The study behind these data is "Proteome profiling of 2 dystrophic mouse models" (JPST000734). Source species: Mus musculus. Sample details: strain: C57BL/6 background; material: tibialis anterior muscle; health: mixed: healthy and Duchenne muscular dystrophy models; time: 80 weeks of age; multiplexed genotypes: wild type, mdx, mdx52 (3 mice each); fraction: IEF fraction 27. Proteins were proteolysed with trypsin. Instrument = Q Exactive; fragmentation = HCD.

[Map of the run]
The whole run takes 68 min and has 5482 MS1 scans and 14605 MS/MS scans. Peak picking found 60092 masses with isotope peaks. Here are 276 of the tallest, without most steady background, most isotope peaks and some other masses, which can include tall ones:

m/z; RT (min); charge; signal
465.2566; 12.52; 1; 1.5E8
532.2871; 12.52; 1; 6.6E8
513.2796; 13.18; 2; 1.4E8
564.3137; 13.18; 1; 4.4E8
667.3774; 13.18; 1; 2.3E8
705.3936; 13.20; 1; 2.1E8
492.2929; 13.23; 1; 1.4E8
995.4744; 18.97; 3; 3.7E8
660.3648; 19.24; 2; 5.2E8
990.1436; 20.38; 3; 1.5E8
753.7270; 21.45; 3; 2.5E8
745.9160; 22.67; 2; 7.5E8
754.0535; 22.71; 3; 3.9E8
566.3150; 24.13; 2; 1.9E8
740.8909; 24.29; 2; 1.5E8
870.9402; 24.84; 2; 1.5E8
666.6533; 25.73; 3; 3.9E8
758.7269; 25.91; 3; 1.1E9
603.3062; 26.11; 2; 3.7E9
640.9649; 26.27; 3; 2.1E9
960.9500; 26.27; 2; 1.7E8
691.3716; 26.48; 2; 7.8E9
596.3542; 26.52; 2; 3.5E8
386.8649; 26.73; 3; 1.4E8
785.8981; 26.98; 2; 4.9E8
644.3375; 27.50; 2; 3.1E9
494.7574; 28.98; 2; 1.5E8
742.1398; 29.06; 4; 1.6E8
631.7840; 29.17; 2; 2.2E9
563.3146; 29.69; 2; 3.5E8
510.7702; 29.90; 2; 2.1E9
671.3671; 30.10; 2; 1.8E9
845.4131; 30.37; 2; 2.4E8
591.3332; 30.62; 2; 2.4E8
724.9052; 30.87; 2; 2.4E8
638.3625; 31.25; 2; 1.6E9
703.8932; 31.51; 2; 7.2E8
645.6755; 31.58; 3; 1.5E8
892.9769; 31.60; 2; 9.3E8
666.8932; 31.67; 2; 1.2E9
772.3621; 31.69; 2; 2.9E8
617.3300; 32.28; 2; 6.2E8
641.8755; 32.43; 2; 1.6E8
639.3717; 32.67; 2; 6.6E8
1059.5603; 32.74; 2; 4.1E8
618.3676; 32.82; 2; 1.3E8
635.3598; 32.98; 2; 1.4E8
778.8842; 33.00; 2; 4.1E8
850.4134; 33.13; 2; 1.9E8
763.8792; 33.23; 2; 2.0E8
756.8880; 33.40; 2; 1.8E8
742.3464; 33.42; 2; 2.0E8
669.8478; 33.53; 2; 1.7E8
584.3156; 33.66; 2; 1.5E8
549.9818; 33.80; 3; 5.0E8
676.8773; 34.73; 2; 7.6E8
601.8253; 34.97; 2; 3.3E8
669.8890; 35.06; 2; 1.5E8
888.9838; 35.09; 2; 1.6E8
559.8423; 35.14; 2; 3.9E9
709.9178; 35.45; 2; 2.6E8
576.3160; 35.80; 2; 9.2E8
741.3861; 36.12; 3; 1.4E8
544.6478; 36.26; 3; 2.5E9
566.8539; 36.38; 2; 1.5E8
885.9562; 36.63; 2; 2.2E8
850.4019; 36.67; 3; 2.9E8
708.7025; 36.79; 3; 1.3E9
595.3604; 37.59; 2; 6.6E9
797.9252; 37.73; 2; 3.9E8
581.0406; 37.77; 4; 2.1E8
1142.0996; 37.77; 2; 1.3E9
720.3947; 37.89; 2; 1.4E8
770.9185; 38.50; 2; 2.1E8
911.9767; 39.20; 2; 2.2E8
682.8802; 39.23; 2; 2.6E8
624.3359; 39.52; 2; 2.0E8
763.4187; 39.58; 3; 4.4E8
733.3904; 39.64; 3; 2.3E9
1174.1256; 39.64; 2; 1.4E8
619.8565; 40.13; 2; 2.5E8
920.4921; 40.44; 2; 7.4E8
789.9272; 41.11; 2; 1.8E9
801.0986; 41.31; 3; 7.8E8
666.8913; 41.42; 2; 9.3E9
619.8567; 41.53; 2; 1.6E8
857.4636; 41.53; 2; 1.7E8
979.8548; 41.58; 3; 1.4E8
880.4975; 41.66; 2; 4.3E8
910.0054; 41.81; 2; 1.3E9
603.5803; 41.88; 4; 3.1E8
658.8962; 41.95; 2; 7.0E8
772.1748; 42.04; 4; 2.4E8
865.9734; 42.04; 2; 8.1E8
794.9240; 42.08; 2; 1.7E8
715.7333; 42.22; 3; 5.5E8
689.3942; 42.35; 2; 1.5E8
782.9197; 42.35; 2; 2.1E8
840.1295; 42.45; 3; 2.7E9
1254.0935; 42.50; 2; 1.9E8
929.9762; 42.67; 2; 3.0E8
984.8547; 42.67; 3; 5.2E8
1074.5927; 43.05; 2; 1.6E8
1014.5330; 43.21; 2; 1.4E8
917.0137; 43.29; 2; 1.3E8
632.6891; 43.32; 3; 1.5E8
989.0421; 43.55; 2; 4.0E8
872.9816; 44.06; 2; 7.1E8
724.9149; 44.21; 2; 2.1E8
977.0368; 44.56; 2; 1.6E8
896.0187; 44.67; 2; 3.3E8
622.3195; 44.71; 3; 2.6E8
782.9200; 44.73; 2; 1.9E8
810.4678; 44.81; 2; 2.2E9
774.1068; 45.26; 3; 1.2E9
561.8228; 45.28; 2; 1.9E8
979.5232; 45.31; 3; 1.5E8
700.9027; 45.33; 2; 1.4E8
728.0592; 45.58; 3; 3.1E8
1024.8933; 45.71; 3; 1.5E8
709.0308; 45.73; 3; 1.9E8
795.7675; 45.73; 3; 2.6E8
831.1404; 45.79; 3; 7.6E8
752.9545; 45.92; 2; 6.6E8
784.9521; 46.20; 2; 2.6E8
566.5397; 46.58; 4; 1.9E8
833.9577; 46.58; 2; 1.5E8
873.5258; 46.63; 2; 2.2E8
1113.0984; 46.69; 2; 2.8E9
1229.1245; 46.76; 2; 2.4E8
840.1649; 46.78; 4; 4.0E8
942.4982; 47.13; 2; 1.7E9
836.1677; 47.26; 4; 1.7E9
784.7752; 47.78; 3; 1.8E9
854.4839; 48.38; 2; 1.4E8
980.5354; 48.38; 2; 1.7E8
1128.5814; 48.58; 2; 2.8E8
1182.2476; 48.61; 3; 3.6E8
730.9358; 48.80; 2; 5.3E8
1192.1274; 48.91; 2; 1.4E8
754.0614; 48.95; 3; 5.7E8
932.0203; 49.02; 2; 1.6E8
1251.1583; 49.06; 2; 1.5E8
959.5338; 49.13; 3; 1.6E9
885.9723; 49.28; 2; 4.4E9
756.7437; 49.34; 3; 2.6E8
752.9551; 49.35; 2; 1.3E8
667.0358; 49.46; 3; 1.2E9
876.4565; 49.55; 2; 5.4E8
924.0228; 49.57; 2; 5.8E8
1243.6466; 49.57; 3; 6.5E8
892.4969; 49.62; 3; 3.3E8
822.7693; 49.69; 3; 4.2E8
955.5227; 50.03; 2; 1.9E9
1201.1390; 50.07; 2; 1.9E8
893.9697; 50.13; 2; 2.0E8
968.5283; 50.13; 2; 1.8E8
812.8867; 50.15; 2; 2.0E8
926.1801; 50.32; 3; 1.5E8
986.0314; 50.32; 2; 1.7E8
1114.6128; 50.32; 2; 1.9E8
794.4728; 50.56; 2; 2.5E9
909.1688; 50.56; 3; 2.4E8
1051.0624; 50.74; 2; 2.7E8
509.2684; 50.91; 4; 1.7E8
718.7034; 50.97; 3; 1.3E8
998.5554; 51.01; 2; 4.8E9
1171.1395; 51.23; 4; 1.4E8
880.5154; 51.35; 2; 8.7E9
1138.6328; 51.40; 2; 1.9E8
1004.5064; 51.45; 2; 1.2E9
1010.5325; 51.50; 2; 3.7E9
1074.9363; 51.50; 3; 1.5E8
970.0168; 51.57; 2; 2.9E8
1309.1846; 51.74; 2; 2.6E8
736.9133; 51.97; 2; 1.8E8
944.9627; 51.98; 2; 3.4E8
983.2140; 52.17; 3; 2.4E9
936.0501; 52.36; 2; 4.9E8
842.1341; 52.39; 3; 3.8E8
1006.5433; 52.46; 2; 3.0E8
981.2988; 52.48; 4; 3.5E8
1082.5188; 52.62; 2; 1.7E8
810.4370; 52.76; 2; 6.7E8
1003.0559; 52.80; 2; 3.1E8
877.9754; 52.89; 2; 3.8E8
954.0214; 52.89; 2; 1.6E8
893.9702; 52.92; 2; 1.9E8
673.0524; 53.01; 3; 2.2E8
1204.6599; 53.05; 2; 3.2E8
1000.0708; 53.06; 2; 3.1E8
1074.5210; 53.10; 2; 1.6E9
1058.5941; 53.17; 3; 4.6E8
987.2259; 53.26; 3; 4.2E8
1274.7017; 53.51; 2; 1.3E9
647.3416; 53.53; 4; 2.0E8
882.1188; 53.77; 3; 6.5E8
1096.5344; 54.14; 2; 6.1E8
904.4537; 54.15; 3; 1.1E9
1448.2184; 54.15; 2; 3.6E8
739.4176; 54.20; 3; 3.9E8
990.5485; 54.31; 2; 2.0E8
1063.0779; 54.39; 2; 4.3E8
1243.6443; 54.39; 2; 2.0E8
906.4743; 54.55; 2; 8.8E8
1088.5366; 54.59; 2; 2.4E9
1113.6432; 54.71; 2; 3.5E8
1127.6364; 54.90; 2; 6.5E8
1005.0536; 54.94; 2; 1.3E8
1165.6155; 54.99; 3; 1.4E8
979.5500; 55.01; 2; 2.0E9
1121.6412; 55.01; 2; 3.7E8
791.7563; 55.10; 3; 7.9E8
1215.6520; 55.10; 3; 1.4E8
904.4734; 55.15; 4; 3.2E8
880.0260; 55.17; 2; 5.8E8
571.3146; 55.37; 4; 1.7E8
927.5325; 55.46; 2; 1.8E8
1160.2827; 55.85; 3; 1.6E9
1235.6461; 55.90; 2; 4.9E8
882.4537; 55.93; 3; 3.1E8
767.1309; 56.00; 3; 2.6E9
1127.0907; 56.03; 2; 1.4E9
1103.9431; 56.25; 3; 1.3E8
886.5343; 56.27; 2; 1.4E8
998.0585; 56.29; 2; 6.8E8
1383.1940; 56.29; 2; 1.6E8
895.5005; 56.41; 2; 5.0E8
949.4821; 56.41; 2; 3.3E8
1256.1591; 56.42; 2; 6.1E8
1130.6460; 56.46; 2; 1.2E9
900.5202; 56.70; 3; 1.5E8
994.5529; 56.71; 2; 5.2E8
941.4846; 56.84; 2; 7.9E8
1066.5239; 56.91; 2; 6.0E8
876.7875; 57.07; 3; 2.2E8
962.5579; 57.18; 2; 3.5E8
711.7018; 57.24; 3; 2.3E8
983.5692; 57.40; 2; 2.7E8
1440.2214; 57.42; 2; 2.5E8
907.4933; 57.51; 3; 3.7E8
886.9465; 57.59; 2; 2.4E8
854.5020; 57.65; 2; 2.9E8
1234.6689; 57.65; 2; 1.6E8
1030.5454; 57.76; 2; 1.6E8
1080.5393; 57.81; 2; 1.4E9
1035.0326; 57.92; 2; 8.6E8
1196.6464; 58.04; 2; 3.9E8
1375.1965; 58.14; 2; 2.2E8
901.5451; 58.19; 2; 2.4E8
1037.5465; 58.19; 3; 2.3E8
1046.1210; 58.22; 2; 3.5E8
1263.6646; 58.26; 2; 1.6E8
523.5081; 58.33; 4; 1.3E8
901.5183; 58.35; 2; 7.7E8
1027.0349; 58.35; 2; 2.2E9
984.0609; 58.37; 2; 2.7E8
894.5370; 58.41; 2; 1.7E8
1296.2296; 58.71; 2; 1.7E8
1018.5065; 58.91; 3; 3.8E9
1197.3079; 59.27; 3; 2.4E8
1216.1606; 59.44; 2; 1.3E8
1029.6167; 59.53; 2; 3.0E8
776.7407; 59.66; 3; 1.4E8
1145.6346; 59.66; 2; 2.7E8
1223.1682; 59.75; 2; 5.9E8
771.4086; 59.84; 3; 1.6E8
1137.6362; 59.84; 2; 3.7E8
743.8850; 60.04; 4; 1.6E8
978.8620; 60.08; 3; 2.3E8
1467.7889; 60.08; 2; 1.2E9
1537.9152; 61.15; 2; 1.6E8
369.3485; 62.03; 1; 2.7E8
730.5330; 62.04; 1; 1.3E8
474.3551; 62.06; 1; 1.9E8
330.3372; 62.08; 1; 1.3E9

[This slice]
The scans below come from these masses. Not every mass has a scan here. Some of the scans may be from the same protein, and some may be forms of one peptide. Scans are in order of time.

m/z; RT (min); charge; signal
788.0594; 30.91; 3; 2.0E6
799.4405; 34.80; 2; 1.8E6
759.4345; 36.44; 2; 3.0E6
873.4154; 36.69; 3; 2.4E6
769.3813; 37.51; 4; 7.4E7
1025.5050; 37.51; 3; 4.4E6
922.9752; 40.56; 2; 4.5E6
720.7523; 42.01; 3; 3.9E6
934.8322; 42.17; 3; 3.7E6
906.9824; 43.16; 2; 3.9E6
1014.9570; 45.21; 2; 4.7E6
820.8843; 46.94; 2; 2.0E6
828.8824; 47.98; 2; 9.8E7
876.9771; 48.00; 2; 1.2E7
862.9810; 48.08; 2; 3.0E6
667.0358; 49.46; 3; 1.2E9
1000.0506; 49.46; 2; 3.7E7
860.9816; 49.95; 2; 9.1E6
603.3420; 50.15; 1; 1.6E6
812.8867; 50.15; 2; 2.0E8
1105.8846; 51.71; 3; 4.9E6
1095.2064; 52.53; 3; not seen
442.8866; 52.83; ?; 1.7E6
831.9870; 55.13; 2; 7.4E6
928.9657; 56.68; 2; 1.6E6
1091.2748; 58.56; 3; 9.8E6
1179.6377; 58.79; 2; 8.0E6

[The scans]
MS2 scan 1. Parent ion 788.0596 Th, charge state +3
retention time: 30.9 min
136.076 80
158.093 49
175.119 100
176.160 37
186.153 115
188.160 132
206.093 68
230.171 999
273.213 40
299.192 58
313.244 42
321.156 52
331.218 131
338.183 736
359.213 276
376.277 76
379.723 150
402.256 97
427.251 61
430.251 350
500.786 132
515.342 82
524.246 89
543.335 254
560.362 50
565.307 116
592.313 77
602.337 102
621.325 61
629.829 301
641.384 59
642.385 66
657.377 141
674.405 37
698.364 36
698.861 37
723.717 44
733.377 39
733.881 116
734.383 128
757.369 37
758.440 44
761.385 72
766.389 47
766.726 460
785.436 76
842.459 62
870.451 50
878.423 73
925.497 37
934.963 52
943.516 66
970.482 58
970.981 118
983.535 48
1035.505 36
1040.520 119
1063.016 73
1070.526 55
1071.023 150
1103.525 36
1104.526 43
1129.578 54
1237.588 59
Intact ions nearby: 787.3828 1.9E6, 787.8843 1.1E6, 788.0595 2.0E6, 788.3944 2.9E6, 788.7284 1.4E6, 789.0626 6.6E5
Fragment annotation: 376.277: y1, 602.337: y3, 758.440: y4, 379.723: y4(2+), 500.786: y6(2+), 565.307: y7(2+), 629.829: y8(2+), 359.213: b1, 430.251: b2, 543.335: b3, 657.377: b4, 785.436: b5, 842.459: b6, 1104.526: b8, 870.451: y5-NH3, 983.535: y6-NH3, 925.497: b7-CH4SO, 1040.520: b8-CH4SO, 331.218: a1, 402.256: a2, 515.342: a3, 766.726: precursor-CH4SO(3+), 230.171: cleaved tag
Rank 1: (tmt)-EAINQGM(ox)DEELERD(-h2o)EK(tmt)
Certainty: 80%
Lower-ranked matches: (tmt)-EAINQGM(ox)DEELERDE(-h2o)K(tmt), 10%
The site of the modification is ambiguous.

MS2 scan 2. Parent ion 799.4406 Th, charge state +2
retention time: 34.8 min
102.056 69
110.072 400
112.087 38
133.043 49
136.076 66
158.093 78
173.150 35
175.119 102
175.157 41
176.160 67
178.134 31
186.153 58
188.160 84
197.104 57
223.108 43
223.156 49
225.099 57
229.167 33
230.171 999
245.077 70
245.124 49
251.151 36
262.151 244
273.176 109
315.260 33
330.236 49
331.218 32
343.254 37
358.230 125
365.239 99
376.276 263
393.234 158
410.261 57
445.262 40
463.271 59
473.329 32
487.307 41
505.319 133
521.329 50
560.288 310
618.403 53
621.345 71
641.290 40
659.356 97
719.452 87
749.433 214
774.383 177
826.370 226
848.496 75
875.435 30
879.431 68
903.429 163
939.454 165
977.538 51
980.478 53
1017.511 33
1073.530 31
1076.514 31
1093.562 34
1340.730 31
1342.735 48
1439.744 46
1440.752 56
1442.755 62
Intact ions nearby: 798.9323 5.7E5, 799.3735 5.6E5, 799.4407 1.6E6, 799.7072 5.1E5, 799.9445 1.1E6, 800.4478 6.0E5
Fragment annotation: 376.276: y1, 505.319: y2, 618.403: y3, 719.452: y4, 848.496: y5, 977.538: y6, 393.234: b1, 621.345: b2, 879.431: b4, 980.478: b5, 1093.562: b6, 487.307: y2-H2O, 365.239: a1, 102.056: Imm-E, 136.076: Imm-Y, 230.171: cleaved tag
Rank 1: (tmt)-YK(succ)EETIEK(tmt)
Certainty: 90%

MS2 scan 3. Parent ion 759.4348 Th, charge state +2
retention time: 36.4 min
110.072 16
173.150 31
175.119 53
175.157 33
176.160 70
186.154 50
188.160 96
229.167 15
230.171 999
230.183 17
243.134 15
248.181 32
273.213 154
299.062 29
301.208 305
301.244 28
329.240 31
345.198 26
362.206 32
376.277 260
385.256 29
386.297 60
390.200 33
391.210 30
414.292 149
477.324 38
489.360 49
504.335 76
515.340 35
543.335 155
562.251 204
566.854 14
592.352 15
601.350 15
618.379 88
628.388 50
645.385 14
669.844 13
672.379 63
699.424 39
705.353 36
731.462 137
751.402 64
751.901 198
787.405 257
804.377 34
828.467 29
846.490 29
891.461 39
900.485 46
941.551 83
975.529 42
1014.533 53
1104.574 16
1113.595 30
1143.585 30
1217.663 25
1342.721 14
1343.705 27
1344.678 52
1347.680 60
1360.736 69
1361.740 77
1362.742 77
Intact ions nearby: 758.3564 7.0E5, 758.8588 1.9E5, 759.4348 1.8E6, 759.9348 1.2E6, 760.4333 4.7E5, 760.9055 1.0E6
Fragment annotation: 376.277: y1, 504.335: y2, 618.379: y3, 731.462: y4, 846.490: y5, 975.529: y6, 1104.574: y7, 1217.663: y8, 301.208: b1, 414.292: b2, 543.335: b3, 672.379: b4, 787.405: b5, 900.485: b6, 1014.533: b7, 601.350: y3-NH3, 273.213: a1, 386.297: a2, 515.340: a3, 243.134: int(LE), 230.171: cleaved tag
Rank 1: (tmt)-ALEEDLNQK(tmt)
Certainty: 99%

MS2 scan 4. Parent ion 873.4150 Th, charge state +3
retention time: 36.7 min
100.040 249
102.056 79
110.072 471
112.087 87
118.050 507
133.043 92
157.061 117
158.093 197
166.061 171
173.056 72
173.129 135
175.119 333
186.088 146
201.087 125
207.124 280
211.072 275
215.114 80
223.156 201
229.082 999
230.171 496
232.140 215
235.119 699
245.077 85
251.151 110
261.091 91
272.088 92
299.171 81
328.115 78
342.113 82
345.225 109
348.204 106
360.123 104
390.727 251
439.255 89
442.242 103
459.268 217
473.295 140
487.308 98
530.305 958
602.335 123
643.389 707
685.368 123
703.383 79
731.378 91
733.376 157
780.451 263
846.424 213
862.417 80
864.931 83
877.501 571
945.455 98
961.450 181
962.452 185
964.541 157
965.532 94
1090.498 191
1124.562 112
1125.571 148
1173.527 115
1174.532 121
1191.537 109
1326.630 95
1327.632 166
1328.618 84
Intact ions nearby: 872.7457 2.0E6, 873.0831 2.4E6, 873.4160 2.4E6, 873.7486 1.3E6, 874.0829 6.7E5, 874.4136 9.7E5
Fragment annotation: 175.119: y1, 232.140: y2, 345.225: y3, 459.268: y4, 530.305: y5, 643.389: y6, 780.451: y7, 390.727: y7(2+), 877.501: y8, 439.255: y8(2+), 964.541: y9, 1124.562: y10, 1326.630: y12, 846.424: b4, 961.450: b5, 1090.498: b6, 1191.537: b7, 158.093: y1-NH3, 215.114: y2-NH3, 442.242: y4-NH3, 1173.527: b7-H2O, 186.088: int(AN), 207.124: int(PH-CO), 223.156: int(HI-CO), 235.119: int(PH), 245.077: int(DE), 251.151: int(HI), 261.091: int(ME), 299.171: int(IAN), 348.204: int(PHI), 102.056: Imm-E, 110.072: Imm-H, 112.087: Imm-R-NH3, 133.043: Imm-C(cam), 230.171: cleaved tag, 962.452: b5+i, 1125.571: y10+i, 1174.532: b7-H2O+i, 1327.632: y12+i
Rank 1: (tmt)-QMEK(succ)DETVSDC(cam)SPHIANIGR with an M+2 precursor
Certainty: 90%

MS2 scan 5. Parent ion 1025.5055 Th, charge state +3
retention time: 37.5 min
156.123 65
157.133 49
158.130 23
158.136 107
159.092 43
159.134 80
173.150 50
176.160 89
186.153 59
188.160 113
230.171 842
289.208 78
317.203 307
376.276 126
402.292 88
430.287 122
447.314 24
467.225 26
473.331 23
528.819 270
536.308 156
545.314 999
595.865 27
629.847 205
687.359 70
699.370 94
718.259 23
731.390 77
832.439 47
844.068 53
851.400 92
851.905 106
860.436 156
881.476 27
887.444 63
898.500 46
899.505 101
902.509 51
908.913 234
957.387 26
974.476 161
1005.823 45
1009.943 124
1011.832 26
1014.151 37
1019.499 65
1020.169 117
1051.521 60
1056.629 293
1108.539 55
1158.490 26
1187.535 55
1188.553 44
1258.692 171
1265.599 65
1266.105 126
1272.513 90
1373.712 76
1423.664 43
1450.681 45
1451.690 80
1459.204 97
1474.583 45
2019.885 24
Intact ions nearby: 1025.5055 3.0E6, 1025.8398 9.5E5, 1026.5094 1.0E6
Fragment annotation: 376.276: y1, 536.308: y2, 699.370: y3, 1056.629: y4, 528.819: y4(2+), 1258.692: y6, 629.847: y6(2+), 1373.712: y7, 687.359: y7(2+), 887.444: y10(2+), 1265.599: y16(2+), 844.068: y16(3+), 317.203: b1, 430.287: b2, 545.314: b3, 731.390: b4, 860.436: b5, 974.476: b6, 851.400: b12(2+), 908.913: b13(2+), 1009.943: b15(2+), 289.208: a1, 402.292: a2, 832.439: a5, 1019.499: precursor-H2O(3+), 159.092: Imm-W, 230.171: cleaved tag, 851.905: b12(2+)+i, 1266.105: y16(2+)+i
Rank 1: (tmt)-SLDWENPTEREDDSDK(tmt)YC(cam)K(tmt)
Certainty: 99%

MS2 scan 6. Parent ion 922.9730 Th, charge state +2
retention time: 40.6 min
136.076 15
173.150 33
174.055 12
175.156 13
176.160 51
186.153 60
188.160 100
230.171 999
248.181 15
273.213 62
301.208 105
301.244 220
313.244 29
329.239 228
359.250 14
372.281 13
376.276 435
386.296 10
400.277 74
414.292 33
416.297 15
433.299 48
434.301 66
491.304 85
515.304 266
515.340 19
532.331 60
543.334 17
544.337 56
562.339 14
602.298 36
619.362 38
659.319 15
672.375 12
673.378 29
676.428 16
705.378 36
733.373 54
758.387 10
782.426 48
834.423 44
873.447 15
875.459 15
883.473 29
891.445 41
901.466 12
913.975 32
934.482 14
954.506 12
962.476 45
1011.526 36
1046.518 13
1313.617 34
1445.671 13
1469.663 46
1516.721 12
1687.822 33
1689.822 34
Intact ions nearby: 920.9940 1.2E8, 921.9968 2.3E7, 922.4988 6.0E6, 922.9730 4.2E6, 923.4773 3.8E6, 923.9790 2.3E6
Fragment annotation: 376.276: y1, 491.304: y2, 619.362: y3, 782.426: y4, 883.473: y5, 954.506: y6, 1011.526: y7, 1445.671: y10, 1516.721: y11, 329.239: b1, 400.277: b2, 515.304: b3, 733.373: b4, 834.423: b5, 891.445: b6, 962.476: b7, 1469.663: b11, 359.250: y1-NH3, 1313.617: y9-NH3, 301.244: a1, 372.281: a2, 705.378: a4, 934.482: a7, 913.975: precursor-H2O(2+), 136.076: Imm-Y, 230.171: cleaved tag
Rank 1: (tmt)-VADW(diox)TGATYQDK(tmt)
Certainty: 90%

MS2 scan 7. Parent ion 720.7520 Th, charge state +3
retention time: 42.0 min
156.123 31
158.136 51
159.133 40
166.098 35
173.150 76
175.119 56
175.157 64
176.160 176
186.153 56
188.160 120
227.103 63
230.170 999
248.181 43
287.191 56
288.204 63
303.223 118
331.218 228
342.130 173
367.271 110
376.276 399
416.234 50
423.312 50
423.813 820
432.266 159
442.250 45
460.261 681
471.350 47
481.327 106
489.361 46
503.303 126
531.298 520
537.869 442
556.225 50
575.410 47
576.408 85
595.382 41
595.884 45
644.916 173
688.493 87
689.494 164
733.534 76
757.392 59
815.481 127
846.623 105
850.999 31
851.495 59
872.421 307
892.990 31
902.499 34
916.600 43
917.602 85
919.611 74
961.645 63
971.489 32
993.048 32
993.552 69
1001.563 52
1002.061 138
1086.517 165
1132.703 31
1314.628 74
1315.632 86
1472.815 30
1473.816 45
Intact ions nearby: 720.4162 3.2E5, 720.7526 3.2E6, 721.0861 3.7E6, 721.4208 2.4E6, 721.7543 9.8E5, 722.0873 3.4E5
Fragment annotation: 376.276: y1, 733.534: y2, 367.271: y2(2+), 846.623: y3, 423.813: y3(2+), 961.645: y4, 481.327: y4(2+), 537.869: y5(2+), 595.382: y6(2+), 644.916: y7(2+), 815.481: y10(2+), 850.999: y11(2+), 331.218: b1, 460.261: b2, 531.298: b3, 757.392: b5, 872.421: b6, 971.489: b7, 1086.517: b8, 1314.628: b10, 892.990: b12(2+), 442.250: b2-H2O, 303.223: a1, 432.266: a2, 503.303: a3, 227.103: int(PE), 342.130: int(PED), 471.350: int(LK(tmt)), 556.225: int(PEDVD), 230.170: cleaved tag, 595.884: y6(2+)+i, 851.495: y11(2+)+i, 1315.632: b10+i
Rank 1: (tmt)-TEAPEDVDLDLK(tmt)K(tmt)
Certainty: 99%

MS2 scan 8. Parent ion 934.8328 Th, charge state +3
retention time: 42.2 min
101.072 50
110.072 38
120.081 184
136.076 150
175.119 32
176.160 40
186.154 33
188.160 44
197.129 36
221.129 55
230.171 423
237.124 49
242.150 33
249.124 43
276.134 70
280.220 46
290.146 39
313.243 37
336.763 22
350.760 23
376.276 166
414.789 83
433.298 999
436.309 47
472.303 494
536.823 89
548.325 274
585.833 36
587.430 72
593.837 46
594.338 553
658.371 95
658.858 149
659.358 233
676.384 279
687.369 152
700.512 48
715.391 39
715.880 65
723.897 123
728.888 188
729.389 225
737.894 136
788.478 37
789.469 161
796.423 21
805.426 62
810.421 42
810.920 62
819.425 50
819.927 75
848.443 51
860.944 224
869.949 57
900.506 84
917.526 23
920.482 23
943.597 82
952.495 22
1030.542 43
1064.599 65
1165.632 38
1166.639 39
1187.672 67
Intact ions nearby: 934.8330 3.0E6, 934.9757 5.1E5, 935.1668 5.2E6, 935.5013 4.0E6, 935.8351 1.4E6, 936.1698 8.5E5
Fragment annotation: 376.276: y1, 433.298: y2, 548.325: y3, 676.384: y4, 789.469: y5, 917.526: y6, 1064.599: y7, 1165.632: y8, 587.430: b1, 700.512: b2, 350.760: b2(2+), 414.789: b3(2+), 943.597: b4, 472.303: b4(2+), 536.823: b5(2+), 1187.672: b6, 594.338: b6(2+), 658.858: b7(2+), 687.369: b8(2+), 737.894: b9(2+), 819.425: b10(2+), 869.949: b11(2+), 658.371: y4-H2O, 659.358: y4-NH3, 900.506: y6-NH3, 728.888: b9-H2O(2+), 810.421: b10-H2O(2+), 810.920: b10-NH3(2+), 860.944: b11-H2O(2+), 221.129: int(TF-CO), 242.150: int(LQ), 249.124: int(TF), 276.134: int(FQ), 101.072: Imm-Q, 120.081: Imm-F, 136.076: Imm-Y, 230.171: cleaved tag, 729.389: b9-H2O(2+)+i, 819.927: b10(2+)+i, 1166.639: y8+i
Rank 1: (tmt)-K(tmt)LQDEDEGTYTFQIQDGK(tmt)
Certainty: 99%

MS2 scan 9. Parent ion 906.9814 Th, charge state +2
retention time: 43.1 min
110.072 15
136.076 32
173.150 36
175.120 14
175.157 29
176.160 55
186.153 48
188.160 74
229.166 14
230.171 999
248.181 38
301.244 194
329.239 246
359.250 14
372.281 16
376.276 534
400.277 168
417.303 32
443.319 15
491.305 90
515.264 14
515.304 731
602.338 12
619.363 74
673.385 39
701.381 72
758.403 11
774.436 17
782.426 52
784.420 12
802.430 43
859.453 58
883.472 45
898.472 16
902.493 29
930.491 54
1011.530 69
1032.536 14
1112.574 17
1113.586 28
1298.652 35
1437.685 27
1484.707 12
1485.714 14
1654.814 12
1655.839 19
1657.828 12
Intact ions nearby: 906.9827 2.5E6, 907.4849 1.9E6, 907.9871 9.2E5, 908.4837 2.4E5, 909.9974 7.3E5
Relative to scan 6, the neutral mass is about 31.98 Da lighter. Shared peaks include that scan's b2, b3, y1, y2, y3, y4, y5 and y7. Shifted by that mass: scan 6's b4 to 701.381, b5 to 802.430, b6 to 859.453, b7 to 930.491, b11 to 1437.685.
Fragment annotation: 376.276: y1, 491.305: y2, 619.363: y3, 782.426: y4, 883.472: y5, 1011.530: y7, 1112.574: y8, 1298.652: y9, 329.239: b1, 400.277: b2, 515.304: b3, 701.381: b4, 802.430: b5, 859.453: b6, 930.491: b7, 1437.685: b11, 359.250: y1-NH3, 602.338: y3-NH3, 784.420: b5-H2O, 301.244: a1, 372.281: a2, 673.385: a4, 774.436: a5, 902.493: a7, 898.472: precursor-NH3(2+), 136.076: Imm-Y, 230.171: cleaved tag
Rank 1: (tmt)-VADWTGATYQDK(tmt)
Certainty: 99%

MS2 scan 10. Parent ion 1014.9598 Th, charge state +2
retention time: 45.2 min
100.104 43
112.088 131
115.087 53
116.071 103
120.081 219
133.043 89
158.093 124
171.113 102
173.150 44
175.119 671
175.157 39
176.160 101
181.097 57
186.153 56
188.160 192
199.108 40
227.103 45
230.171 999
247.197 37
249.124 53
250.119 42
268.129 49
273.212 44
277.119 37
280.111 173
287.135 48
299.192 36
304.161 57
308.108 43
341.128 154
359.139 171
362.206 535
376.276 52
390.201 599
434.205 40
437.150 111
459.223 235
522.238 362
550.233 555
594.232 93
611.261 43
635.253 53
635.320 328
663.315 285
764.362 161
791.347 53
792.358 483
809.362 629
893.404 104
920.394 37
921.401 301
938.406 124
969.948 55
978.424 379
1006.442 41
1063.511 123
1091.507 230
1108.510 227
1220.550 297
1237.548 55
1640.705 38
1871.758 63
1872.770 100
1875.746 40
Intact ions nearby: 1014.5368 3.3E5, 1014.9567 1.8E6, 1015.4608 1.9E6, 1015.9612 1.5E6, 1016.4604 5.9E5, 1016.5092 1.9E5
Fragment annotation: 175.119: y1, 304.161: y2, 611.261: y4, 809.362: y6, 938.406: y7, 1108.510: y9, 1237.548: y10, 390.201: b1, 550.233: b2, 663.315: b3, 792.358: b4, 921.401: b5, 978.424: b6, 1091.507: b7, 1220.550: b8, 158.093: y1-NH3, 287.135: y2-NH3, 434.205: y3-NH3, 594.232: y4-NH3, 791.347: y6-H2O, 920.394: y7-H2O, 362.206: a1, 522.238: a2, 635.320: a3, 764.362: a4, 893.404: a5, 1063.511: a7, 1006.442: precursor-NH3(2+), 171.113: int(GL), 181.097: int(PT-H2O), 199.108: int(PT), 227.103: int(EP), 249.124: int(FE-CO), 277.119: int(FE), 280.111: int(C(cam)F-CO), 308.108: int(C(cam)F), 341.128: int(PTC(cam)-H2O), 359.139: int(PTC(cam)), 437.150: int(C(cam)FE), 635.253: int(PTC(cam)FE), 112.088: Imm-R-NH3, 120.081: Imm-F, 133.043: Imm-C(cam), 230.171: cleaved tag
Rank 1: (tmt)-C(cam)C(cam)LEEGLEPTC(cam)FER
Certainty: 99%

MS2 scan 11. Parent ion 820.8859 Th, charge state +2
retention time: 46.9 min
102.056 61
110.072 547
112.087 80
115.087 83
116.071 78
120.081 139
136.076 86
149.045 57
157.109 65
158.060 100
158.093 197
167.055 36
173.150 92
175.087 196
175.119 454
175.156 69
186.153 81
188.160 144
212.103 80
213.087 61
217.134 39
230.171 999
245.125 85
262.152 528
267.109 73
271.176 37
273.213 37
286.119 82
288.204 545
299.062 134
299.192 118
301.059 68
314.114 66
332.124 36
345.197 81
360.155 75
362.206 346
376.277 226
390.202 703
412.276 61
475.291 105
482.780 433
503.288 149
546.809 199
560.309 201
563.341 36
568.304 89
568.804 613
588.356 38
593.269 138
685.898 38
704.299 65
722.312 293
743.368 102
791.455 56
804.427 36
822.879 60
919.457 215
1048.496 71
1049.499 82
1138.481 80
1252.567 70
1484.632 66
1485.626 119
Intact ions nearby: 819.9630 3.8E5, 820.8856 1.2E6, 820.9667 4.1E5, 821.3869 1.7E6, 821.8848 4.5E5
Fragment annotation: 175.119: y1, 262.152: y2, 593.269: y4, 722.312: y5, 1138.481: y9, 390.202: b1, 503.288: b2, 560.309: b3, 804.427: b5, 919.457: b6, 1048.496: b7, 157.109: y1-H2O, 158.093: y1-NH3, 245.125: y2-NH3, 704.299: y5-H2O, 362.206: a1, 475.291: a2, 360.155: int(PFD), 102.056: Imm-E, 112.087: Imm-R-NH3, 120.081: Imm-F, 230.171: cleaved tag, 1049.499: b7+i
Rank 1: (tmt)-C(cam)LGPFDEW(ox)ESR
Certainty: 75%
Lower-ranked matches: none of these, 25%

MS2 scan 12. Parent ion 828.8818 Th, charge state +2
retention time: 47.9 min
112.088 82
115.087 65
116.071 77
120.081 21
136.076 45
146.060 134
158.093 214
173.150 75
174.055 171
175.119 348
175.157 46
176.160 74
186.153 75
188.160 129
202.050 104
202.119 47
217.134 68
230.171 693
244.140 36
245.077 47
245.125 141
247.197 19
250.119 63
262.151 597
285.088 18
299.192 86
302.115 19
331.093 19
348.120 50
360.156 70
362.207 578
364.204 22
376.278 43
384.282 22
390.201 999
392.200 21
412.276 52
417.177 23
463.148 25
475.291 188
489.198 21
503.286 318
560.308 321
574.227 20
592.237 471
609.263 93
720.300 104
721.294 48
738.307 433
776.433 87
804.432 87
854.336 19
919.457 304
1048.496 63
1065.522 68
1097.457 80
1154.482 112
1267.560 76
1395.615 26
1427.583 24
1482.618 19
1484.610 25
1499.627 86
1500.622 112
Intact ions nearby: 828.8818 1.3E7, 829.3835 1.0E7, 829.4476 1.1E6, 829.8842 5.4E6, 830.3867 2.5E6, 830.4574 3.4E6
Fragment annotation: 175.119: y1, 262.151: y2, 609.263: y4, 738.307: y5, 1097.457: y8, 1154.482: y9, 1267.560: y10, 390.201: b1, 503.286: b2, 560.308: b3, 804.432: b5, 919.457: b6, 1048.496: b7, 1395.615: b9, 158.093: y1-NH3, 244.140: y2-H2O, 245.125: y2-NH3, 592.237: y4-NH3, 720.300: y5-H2O, 362.207: a1, 475.291: a2, 776.433: a5, 245.077: int(DE), 348.120: int(EW(diox)), 360.156: int(PFD), 417.177: int(GPFD), 463.148: int(DEW(diox)), 489.198: int(PFDE), 112.088: Imm-R-NH3, 120.081: Imm-F, 230.171: cleaved tag
Rank 1: (tmt)-C(cam)LGPFDEW(diox)ESR
Certainty: 90%

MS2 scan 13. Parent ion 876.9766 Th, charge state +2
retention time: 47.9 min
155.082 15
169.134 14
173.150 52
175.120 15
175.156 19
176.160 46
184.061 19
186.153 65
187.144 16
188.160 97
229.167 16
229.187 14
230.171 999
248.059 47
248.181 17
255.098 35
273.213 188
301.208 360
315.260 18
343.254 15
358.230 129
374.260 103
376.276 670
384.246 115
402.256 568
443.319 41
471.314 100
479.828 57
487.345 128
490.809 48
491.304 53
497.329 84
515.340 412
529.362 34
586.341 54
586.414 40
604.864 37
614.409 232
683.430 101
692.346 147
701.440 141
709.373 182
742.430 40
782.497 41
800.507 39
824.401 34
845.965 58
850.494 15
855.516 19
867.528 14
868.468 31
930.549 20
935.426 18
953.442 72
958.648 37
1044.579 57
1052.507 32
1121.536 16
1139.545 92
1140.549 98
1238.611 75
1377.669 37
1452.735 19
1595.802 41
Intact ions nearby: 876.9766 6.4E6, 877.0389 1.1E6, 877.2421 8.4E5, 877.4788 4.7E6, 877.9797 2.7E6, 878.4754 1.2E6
Fragment annotation: 376.276: y1, 491.304: y2, 709.373: y3, 824.401: y4, 953.442: y5, 1052.507: y6, 1139.545: y7, 1238.611: y8, 1452.735: y10, 301.208: b1, 402.256: b2, 515.340: b3, 614.409: b4, 701.440: b5, 800.507: b6, 1044.579: b8, 1377.669: b10, 692.346: y3-NH3, 935.426: y5-H2O, 1121.536: y7-H2O, 384.246: b2-H2O, 497.329: b3-H2O, 683.430: b5-H2O, 782.497: b6-H2O, 273.213: a1, 374.260: a2, 487.345: a3, 586.414: a4, 868.468: precursor-NH3(2+), 230.171: cleaved tag, 1140.549: y7+i
Rank 1: (tmt)-ATIVSVEDW(diox)DK(tmt)
Certainty: 90%

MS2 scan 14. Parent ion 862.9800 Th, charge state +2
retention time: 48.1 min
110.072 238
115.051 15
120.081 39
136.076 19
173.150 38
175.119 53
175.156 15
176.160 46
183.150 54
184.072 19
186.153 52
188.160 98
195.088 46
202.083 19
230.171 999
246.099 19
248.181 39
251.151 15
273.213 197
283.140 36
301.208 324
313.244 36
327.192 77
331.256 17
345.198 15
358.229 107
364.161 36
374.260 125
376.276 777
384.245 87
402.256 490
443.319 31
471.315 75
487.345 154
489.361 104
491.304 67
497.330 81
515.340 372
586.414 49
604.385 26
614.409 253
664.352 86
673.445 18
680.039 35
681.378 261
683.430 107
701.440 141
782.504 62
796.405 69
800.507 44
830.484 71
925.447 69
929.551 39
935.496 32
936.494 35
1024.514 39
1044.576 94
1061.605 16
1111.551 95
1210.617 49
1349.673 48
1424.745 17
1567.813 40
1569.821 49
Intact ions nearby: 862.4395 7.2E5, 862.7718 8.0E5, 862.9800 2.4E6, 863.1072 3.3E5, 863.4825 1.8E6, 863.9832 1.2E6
Relative to scan 13, the neutral mass is about 27.99 Da lighter. Recurring here: that scan's b2, b3, b4, b5, b6, b8, y1 and y2. Moved by the same mass: that scan's b10 to 1349.673, y3 to 681.378, y4 to 796.405, y5 to 925.447, y6 to 1024.514.
Fragment annotation: 376.276: y1, 491.304: y2, 681.378: y3, 796.405: y4, 925.447: y5, 1024.514: y6, 1111.551: y7, 1210.617: y8, 1424.745: y10, 301.208: b1, 402.256: b2, 515.340: b3, 614.409: b4, 701.440: b5, 800.507: b6, 929.551: b7, 1044.576: b8, 1349.673: b10, 664.352: y3-NH3, 384.245: b2-H2O, 497.330: b3-H2O, 683.430: b5-H2O, 782.504: b6-H2O, 273.213: a1, 374.260: a2, 487.345: a3, 586.414: a4, 673.445: a5, 230.171: cleaved tag
Rank 1: (tmt)-ATIVSVEDW(kyn)DK(tmt)
Certainty: 90%

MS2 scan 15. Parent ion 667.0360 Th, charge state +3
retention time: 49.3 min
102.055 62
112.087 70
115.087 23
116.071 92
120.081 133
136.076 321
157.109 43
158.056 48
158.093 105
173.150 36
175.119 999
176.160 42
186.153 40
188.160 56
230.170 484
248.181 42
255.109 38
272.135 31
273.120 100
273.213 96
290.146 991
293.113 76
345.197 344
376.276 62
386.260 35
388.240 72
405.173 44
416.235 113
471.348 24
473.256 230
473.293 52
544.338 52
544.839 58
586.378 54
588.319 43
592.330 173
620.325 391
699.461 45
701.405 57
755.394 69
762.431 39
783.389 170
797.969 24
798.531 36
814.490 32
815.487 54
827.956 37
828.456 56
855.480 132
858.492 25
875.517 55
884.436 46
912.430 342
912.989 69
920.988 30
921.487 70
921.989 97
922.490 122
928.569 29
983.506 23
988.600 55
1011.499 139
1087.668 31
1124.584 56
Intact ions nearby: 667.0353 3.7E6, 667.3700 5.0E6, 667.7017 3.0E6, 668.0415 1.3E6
Fragment annotation: 175.119: y1, 290.146: y2, 405.173: y3, 762.431: y4, 875.517: y5, 988.600: y6, 1087.668: y7, 544.338: y7(2+), 827.956: y12(2+), 345.197: b1, 416.235: b2, 473.256: b3, 620.325: b4, 783.389: b5, 912.430: b6, 1011.499: b7, 1124.584: b8, 797.969: b10(2+), 855.480: b11(2+), 912.989: b12(2+), 157.109: y1-H2O, 158.093: y1-NH3, 272.135: y2-H2O, 273.120: y2-NH3, 858.492: y5-NH3, 388.240: a2, 592.330: a4, 755.394: a5, 884.436: a6, 983.506: a7, 293.113: int(YE), 471.348: int(LK(tmt)), 473.293: int(K(tmt)D), 586.378: int(LK(tmt)D), 588.319: int(K(tmt)DD), 699.461: int(ILK(tmt)D), 701.405: int(LK(tmt)DD), 102.055: Imm-E, 112.087: Imm-R-NH3, 120.081: Imm-F, 136.076: Imm-Y, 230.170: cleaved tag, 544.839: y7(2+)+i, 828.456: y12(2+)+i
Rank 1: (tmt)-DAGFYEVILK(tmt)DDR
Certainty: 99%

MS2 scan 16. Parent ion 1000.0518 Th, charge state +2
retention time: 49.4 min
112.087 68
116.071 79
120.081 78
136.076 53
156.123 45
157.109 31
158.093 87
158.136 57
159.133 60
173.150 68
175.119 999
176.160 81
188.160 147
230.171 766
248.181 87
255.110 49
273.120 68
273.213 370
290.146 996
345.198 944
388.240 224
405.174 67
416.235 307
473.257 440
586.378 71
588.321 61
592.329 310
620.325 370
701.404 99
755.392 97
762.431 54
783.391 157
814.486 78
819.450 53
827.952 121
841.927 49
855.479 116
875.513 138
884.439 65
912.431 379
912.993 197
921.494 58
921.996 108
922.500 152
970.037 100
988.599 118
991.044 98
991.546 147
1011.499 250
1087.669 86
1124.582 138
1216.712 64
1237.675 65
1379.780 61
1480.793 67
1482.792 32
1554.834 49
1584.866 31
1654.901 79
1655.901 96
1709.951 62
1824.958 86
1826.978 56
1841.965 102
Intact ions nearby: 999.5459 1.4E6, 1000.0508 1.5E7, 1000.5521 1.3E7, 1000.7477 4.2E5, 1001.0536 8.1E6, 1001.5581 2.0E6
Same neutral mass as scan 15, at another charge and at about the same time. Recurring here: that scan's y1, y2, y3, y4, y5, y6, y7 and y12(2+).
Fragment annotation: 175.119: y1, 290.146: y2, 405.174: y3, 762.431: y4, 875.513: y5, 988.599: y6, 1087.669: y7, 1216.712: y8, 1379.780: y9, 1654.901: y12, 827.952: y12(2+), 345.198: b1, 416.235: b2, 473.257: b3, 620.325: b4, 783.391: b5, 912.431: b6, 1011.499: b7, 1124.582: b8, 1237.675: b9, 1709.951: b11, 855.479: b11(2+), 912.993: b12(2+), 157.109: y1-H2O, 158.093: y1-NH3, 273.120: y2-NH3, 388.240: a2, 592.329: a4, 755.392: a5, 884.439: a6, 991.044: precursor-H2O(2+), 991.546: precursor-NH3(2+), 586.378: int(LK(tmt)D), 588.321: int(K(tmt)DD), 701.404: int(LK(tmt)DD), 112.087: Imm-R-NH3, 120.081: Imm-F, 136.076: Imm-Y, 230.171: cleaved tag, 1655.901: y12+i
Rank 1: (tmt)-DAGFYEVILK(tmt)DDR
Certainty: 99%

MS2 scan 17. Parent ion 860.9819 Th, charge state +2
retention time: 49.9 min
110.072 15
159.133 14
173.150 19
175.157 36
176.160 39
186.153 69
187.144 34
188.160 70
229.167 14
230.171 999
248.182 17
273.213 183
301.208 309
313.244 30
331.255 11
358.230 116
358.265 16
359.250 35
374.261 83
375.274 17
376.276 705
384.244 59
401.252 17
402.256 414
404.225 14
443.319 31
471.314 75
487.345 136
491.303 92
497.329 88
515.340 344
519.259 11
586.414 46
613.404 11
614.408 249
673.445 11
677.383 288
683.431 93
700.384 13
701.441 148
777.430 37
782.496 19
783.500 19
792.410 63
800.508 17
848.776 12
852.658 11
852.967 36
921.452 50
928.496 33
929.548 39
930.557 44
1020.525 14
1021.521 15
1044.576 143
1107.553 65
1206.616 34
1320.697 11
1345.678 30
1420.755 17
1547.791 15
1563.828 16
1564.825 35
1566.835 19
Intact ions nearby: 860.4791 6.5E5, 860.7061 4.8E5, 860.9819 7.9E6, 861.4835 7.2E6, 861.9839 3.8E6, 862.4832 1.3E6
Compared with scan 14, the neutral mass is about 4.00 Da lighter. The peaks in common include scan 14's b3, b4, b5, b6, b7, b8, y1 and y2. Shifted by that mass: scan 14's b10 to 1345.678, y3 to 677.383, y4 to 792.410, y5 to 921.452, y6 to 1020.525.
Fragment annotation: 376.276: y1, 491.303: y2, 677.383: y3, 792.410: y4, 921.452: y5, 1020.525: y6, 1107.553: y7, 1206.616: y8, 1420.755: y10, 301.208: b1, 402.256: b2, 515.340: b3, 614.408: b4, 701.441: b5, 800.508: b6, 929.548: b7, 1044.576: b8, 1345.678: b10, 358.265: y1-H2O, 359.250: y1-NH3, 384.244: b2-H2O, 497.329: b3-H2O, 683.431: b5-H2O, 782.496: b6-H2O, 273.213: a1, 374.261: a2, 487.345: a3, 586.414: a4, 673.445: a5, 230.171: cleaved tag, 783.500: b6-H2O+i, 930.557: b7+i, 1021.521: y6+i
Rank 1: (tmt)-ATIVSVEDWDK(tmt)
Certainty: 99%

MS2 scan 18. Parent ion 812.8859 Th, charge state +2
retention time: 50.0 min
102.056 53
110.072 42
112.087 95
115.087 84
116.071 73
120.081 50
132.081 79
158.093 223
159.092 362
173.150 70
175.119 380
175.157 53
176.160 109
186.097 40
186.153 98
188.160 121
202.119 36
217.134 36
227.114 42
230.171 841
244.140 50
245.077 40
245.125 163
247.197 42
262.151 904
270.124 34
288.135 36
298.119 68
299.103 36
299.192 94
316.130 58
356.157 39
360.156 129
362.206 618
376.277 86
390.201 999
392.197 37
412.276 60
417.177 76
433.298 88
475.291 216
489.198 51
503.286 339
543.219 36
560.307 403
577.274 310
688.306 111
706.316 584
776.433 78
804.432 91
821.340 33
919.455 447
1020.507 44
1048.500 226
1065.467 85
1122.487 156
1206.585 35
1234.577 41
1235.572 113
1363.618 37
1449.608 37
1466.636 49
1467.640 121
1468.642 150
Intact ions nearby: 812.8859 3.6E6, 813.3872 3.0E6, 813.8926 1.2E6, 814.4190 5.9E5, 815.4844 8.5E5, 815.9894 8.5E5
Compared with scan 12, this peptide measures about 31.99 Da lighter. The peaks in common include that scan's b1, b2, b3, b5, b6, b7, y1 and y2. Shifted by that mass: scan 12's b9 to 1363.618, y4 to 577.274, y5 to 706.316, y8 to 1065.467, y9 to 1122.487.
Fragment annotation: 175.119: y1, 262.151: y2, 577.274: y4, 706.316: y5, 821.340: y6, 1065.467: y8, 1122.487: y9, 1235.572: y10, 390.201: b1, 503.286: b2, 560.307: b3, 804.432: b5, 919.455: b6, 1048.500: b7, 1234.577: b8, 1363.618: b9, 158.093: y1-NH3, 244.140: y2-H2O, 245.125: y2-NH3, 688.306: y5-H2O, 362.206: a1, 475.291: a2, 776.433: a5, 1020.507: a7, 1206.585: a8, 245.077: int(DE), 288.135: int(EW-CO), 298.119: int(EW-H2O), 316.130: int(EW), 360.156: int(PFD), 417.177: int(GPFD), 489.198: int(PFDE), 102.056: Imm-E, 112.087: Imm-R-NH3, 120.081: Imm-F, 159.092: Imm-W, 230.171: cleaved tag
Rank 1: (tmt)-C(cam)LGPFDEWESR
Certainty: 99%

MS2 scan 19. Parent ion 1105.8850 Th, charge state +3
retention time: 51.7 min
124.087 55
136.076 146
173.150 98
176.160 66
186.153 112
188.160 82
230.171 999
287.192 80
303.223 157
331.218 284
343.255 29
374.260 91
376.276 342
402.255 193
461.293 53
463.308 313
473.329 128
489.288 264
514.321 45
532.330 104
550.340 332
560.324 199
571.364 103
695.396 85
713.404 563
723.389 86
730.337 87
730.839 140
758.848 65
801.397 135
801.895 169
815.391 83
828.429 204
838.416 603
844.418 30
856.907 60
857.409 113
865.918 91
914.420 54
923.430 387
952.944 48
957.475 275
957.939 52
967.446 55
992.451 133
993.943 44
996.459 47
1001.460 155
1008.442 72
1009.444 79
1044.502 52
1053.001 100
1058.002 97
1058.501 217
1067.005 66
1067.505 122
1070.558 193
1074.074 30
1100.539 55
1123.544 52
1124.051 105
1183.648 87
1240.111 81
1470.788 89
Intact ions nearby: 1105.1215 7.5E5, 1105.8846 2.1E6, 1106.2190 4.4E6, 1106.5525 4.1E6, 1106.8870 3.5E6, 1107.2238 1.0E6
Fragment annotation: none made
Rank 1: unidentified

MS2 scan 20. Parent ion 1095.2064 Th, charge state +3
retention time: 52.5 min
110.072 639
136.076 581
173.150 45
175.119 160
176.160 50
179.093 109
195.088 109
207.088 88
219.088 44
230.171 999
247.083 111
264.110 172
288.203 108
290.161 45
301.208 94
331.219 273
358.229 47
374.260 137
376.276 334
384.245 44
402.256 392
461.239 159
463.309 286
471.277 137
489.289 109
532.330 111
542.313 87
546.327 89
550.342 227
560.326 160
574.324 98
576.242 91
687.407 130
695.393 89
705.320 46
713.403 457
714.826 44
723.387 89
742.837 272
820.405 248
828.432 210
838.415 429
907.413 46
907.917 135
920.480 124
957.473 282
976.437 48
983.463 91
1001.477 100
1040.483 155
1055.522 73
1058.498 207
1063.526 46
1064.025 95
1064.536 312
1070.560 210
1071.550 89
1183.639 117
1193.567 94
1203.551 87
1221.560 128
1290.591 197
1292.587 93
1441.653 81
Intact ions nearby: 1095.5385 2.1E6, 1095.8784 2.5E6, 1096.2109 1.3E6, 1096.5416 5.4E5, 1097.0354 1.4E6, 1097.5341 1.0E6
Fragment annotation: 376.276: y1, 463.309: y2, 550.342: y3, 713.403: y4, 828.432: y5, 957.473: y6, 1070.560: y7, 1183.639: y8, 331.219: b1, 402.256: b2, 489.289: b3, 560.326: b4, 723.387: b5, 838.415: b6, 1001.477: b7, 1058.498: b8, 1221.560: b9, 1290.591: b10, 742.837: b12(2+), 907.413: b15(2+), 532.330: y3-H2O, 695.393: y4-H2O, 920.480: y15-NH3(2+), 384.245: b2-H2O, 471.277: b3-H2O, 542.313: b4-H2O, 820.405: b6-H2O, 983.463: b7-H2O, 1040.483: b8-H2O, 1203.551: b9-H2O, 705.320: b11-H2O(2+), 374.260: a2, 1193.567: a9, 179.093: int(S(-h2o)H-CO), 195.088: int(HG), 207.088: int(S(-h2o)H), 264.110: int(S(-h2o)HG), 110.072: Imm-H, 136.076: Imm-Y, 230.171: cleaved tag
Rank 1: (tmt)-TASAYDYGYS(-h2o)HGLTDSSLLLEDYSSK(tmt)
Certainty: 85%
Lower-ranked matches: none of these, 15%

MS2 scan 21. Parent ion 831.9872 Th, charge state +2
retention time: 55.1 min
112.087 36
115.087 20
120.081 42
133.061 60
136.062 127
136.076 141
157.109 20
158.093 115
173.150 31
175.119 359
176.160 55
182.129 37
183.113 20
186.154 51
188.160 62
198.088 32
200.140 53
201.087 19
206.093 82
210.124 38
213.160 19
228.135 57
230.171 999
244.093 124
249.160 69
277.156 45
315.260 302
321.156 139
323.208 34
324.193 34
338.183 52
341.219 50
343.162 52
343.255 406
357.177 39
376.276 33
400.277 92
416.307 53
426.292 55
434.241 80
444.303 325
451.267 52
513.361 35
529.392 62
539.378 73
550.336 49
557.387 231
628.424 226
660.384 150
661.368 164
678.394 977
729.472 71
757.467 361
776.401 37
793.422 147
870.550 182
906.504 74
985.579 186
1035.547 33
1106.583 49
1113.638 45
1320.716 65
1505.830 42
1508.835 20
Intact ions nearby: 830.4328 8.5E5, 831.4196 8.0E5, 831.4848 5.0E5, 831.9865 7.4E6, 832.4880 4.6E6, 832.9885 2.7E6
Fragment annotation: 175.119: y1, 338.183: y2, 451.267: y3, 550.336: y4, 678.394: y5, 793.422: y6, 906.504: y7, 1035.547: y8, 1106.583: y9, 1320.716: y11, 343.255: b1, 444.303: b2, 557.387: b3, 628.424: b4, 757.467: b5, 870.550: b6, 985.579: b7, 1113.638: b8, 157.109: y1-H2O, 158.093: y1-NH3, 321.156: y2-NH3, 434.241: y3-NH3, 661.368: y5-NH3, 776.401: y6-NH3, 426.292: b2-H2O, 539.378: b3-H2O, 315.260: a1, 416.307: a2, 529.392: a3, 729.472: a5, 200.140: int(QV-CO), 201.087: int(AE), 213.160: int(VL), 228.135: int(QV), 244.093: int(N(deam)Q), 249.160: int(LY-CO), 277.156: int(LY), 341.219: int(QVL), 343.162: int(N(deam)QV), 357.177: int(LN(deam)Q), 112.087: Imm-R-NH3, 136.076: Imm-Y, 230.171: cleaved tag
Rank 1: (tmt)-LTLAELN(deam)QVLYR
Certainty: 99%

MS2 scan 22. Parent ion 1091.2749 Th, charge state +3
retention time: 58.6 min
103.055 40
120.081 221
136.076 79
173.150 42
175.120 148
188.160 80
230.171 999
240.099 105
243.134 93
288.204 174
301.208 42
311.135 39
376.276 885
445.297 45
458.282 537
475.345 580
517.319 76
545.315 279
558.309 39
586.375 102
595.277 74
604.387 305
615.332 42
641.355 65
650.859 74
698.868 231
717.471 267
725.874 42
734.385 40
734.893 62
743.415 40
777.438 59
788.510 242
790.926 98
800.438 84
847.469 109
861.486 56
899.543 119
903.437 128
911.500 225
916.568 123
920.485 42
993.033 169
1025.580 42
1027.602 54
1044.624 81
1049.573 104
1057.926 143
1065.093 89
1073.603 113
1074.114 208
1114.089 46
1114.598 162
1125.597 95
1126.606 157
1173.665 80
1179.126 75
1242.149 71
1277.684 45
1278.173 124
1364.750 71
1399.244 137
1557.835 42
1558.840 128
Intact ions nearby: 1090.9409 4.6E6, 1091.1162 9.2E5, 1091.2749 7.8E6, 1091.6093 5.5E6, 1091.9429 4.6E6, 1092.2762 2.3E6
Fragment annotation: 376.276: y1, 475.345: y2, 604.387: y3, 717.471: y4, 788.510: y5, 916.568: y6, 1044.624: y7, 1173.665: y8, 1073.603: y16(2+), 458.282: b1, 545.315: b2, 743.415: b4, 800.438: b5, 1125.597: b8, 641.355: b9(2+), 698.868: b10(2+), 734.385: b11(2+), 790.926: b12(2+), 847.469: b13(2+), 911.500: b14(2+), 993.033: b15(2+), 1049.573: b16(2+), 1114.089: b17(2+), 1242.149: b19(2+), 1277.684: b20(2+), 586.375: y3-H2O, 899.543: y6-NH3, 1027.602: y7-NH3, 1065.093: y16-NH3(2+), 725.874: b11-NH3(2+), 517.319: a2, 243.134: int(LE), 136.076: Imm-Y, 230.171: cleaved tag, 734.893: b11(2+)+i, 1114.598: b17(2+)+i, 1126.606: b8+i
Rank 1: (tmt)-K(succ)SPTGPLDRDALLQYLEQQALEVK(tmt) with an M+1 precursor
Certainty: 90%

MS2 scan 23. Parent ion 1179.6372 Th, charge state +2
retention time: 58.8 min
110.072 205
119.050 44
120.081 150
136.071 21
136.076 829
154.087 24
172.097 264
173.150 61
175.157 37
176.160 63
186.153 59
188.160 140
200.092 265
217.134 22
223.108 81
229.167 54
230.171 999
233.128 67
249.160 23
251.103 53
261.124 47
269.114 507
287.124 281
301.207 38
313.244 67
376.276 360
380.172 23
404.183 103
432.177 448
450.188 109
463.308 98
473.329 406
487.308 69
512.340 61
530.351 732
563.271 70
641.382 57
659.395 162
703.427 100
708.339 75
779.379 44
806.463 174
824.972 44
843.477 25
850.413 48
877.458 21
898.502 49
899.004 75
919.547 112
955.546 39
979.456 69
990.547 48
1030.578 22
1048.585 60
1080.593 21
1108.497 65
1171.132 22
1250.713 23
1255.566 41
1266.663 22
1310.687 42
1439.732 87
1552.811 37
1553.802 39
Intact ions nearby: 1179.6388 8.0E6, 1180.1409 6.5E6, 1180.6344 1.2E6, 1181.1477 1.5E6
Fragment annotation: 376.276: y1, 473.329: y2, 530.351: y3, 659.395: y4, 806.463: y5, 919.547: y6, 1048.585: y7, 1310.687: b8, 1439.732: b9, 1552.811: b10, 512.340: y3-H2O, 641.382: y4-H2O, 1030.578: y7-H2O, 1171.132: precursor-NH3(2+), 120.081: Imm-F, 136.076: Imm-Y, 230.171: cleaved tag, 1553.802: b10+i
Rank 1: (tmt)-VSYIFNEK(succ)EIFEGPK(tmt)
Certainty: 85%
Lower-ranked matches: none of these, 15%

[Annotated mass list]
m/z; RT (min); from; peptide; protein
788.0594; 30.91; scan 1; (tmt)-EAINQGM(ox)DEELERD(-h2o)EK(tmt) (site uncertain); Pdhb
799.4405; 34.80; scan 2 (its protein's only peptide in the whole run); (tmt)-YK(succ)EETIEK(tmt); Rpl26 (rests on one peptide)
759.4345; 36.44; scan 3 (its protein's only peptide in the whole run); (tmt)-ALEEDLNQK(tmt); Stk10 (rests on one peptide)
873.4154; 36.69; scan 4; (tmt)-QMEK(succ)DETVSDC(cam)SPHIANIGR with an M+2 precursor; Capzb
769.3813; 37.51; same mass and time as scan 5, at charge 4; (tmt)-SLDWENPTEREDDSDK(tmt)YC(cam)K(tmt); Agl
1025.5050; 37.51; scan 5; (tmt)-SLDWENPTEREDDSDK(tmt)YC(cam)K(tmt); Agl
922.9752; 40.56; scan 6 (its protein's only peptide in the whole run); (tmt)-VADW(diox)TGATYQDK(tmt); Eif3d (rests on one peptide)
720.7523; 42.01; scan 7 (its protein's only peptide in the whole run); (tmt)-TEAPEDVDLDLK(tmt)K(tmt); Lima1 (rests on one peptide)
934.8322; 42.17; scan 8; (tmt)-K(tmt)LQDEDEGTYTFQIQDGK(tmt); Myom1
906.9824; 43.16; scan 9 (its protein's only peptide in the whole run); (tmt)-VADWTGATYQDK(tmt); Eif3d (rests on one peptide)
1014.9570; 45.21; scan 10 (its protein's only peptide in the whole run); (tmt)-C(cam)C(cam)LEEGLEPTC(cam)FER; Fmo1 (rests on one peptide)
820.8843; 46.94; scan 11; (tmt)-C(cam)LGPFDEW(ox)ESR (uncertain); Agl, if the peptide is right
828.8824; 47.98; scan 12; (tmt)-C(cam)LGPFDEW(diox)ESR; Agl
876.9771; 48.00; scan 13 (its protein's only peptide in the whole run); (tmt)-ATIVSVEDW(diox)DK(tmt); Rnf123 (rests on one peptide)
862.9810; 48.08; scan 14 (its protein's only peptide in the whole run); (tmt)-ATIVSVEDW(kyn)DK(tmt); Rnf123 (rests on one peptide)
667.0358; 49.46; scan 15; (tmt)-DAGFYEVILK(tmt)DDR; Myom1
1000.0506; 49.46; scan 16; (tmt)-DAGFYEVILK(tmt)DDR; Myom1
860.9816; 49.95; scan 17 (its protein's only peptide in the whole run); (tmt)-ATIVSVEDWDK(tmt); Rnf123 (rests on one peptide)
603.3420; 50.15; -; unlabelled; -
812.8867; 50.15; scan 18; (tmt)-C(cam)LGPFDEWESR; Agl
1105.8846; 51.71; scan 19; unlabelled; -
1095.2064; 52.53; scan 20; (tmt)-TASAYDYGYS(-h2o)HGLTDSSLLLEDYSSK(tmt); Myom1
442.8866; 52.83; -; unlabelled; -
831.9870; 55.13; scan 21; (tmt)-LTLAELN(deam)QVLYR; Agl
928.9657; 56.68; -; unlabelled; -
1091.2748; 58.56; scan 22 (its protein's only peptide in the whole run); (tmt)-K(succ)SPTGPLDRDALLQYLEQQALEVK(tmt) with an M+1 precursor; Tmod4 (rests on one peptide)
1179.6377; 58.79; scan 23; (tmt)-VSYIFNEK(succ)EIFEGPK(tmt); Myom1

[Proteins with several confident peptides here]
- Scans 5, 12, 18 and 21: 3 peptides of Glycogen debranching enzyme (Agl, F8VPN4). These scans cover residues 64-82, 136-146 and 899-910 of its 1532 residues. Scan 11 may belong here too.
- Scans 8, 15, 16, 20 and 23: 4 peptides of Myomesin-1 (Myom1, Q62234). These scans cover residues 97-122, 1257-1271, 1289-1306 and 1404-1416 of its 1667 residues.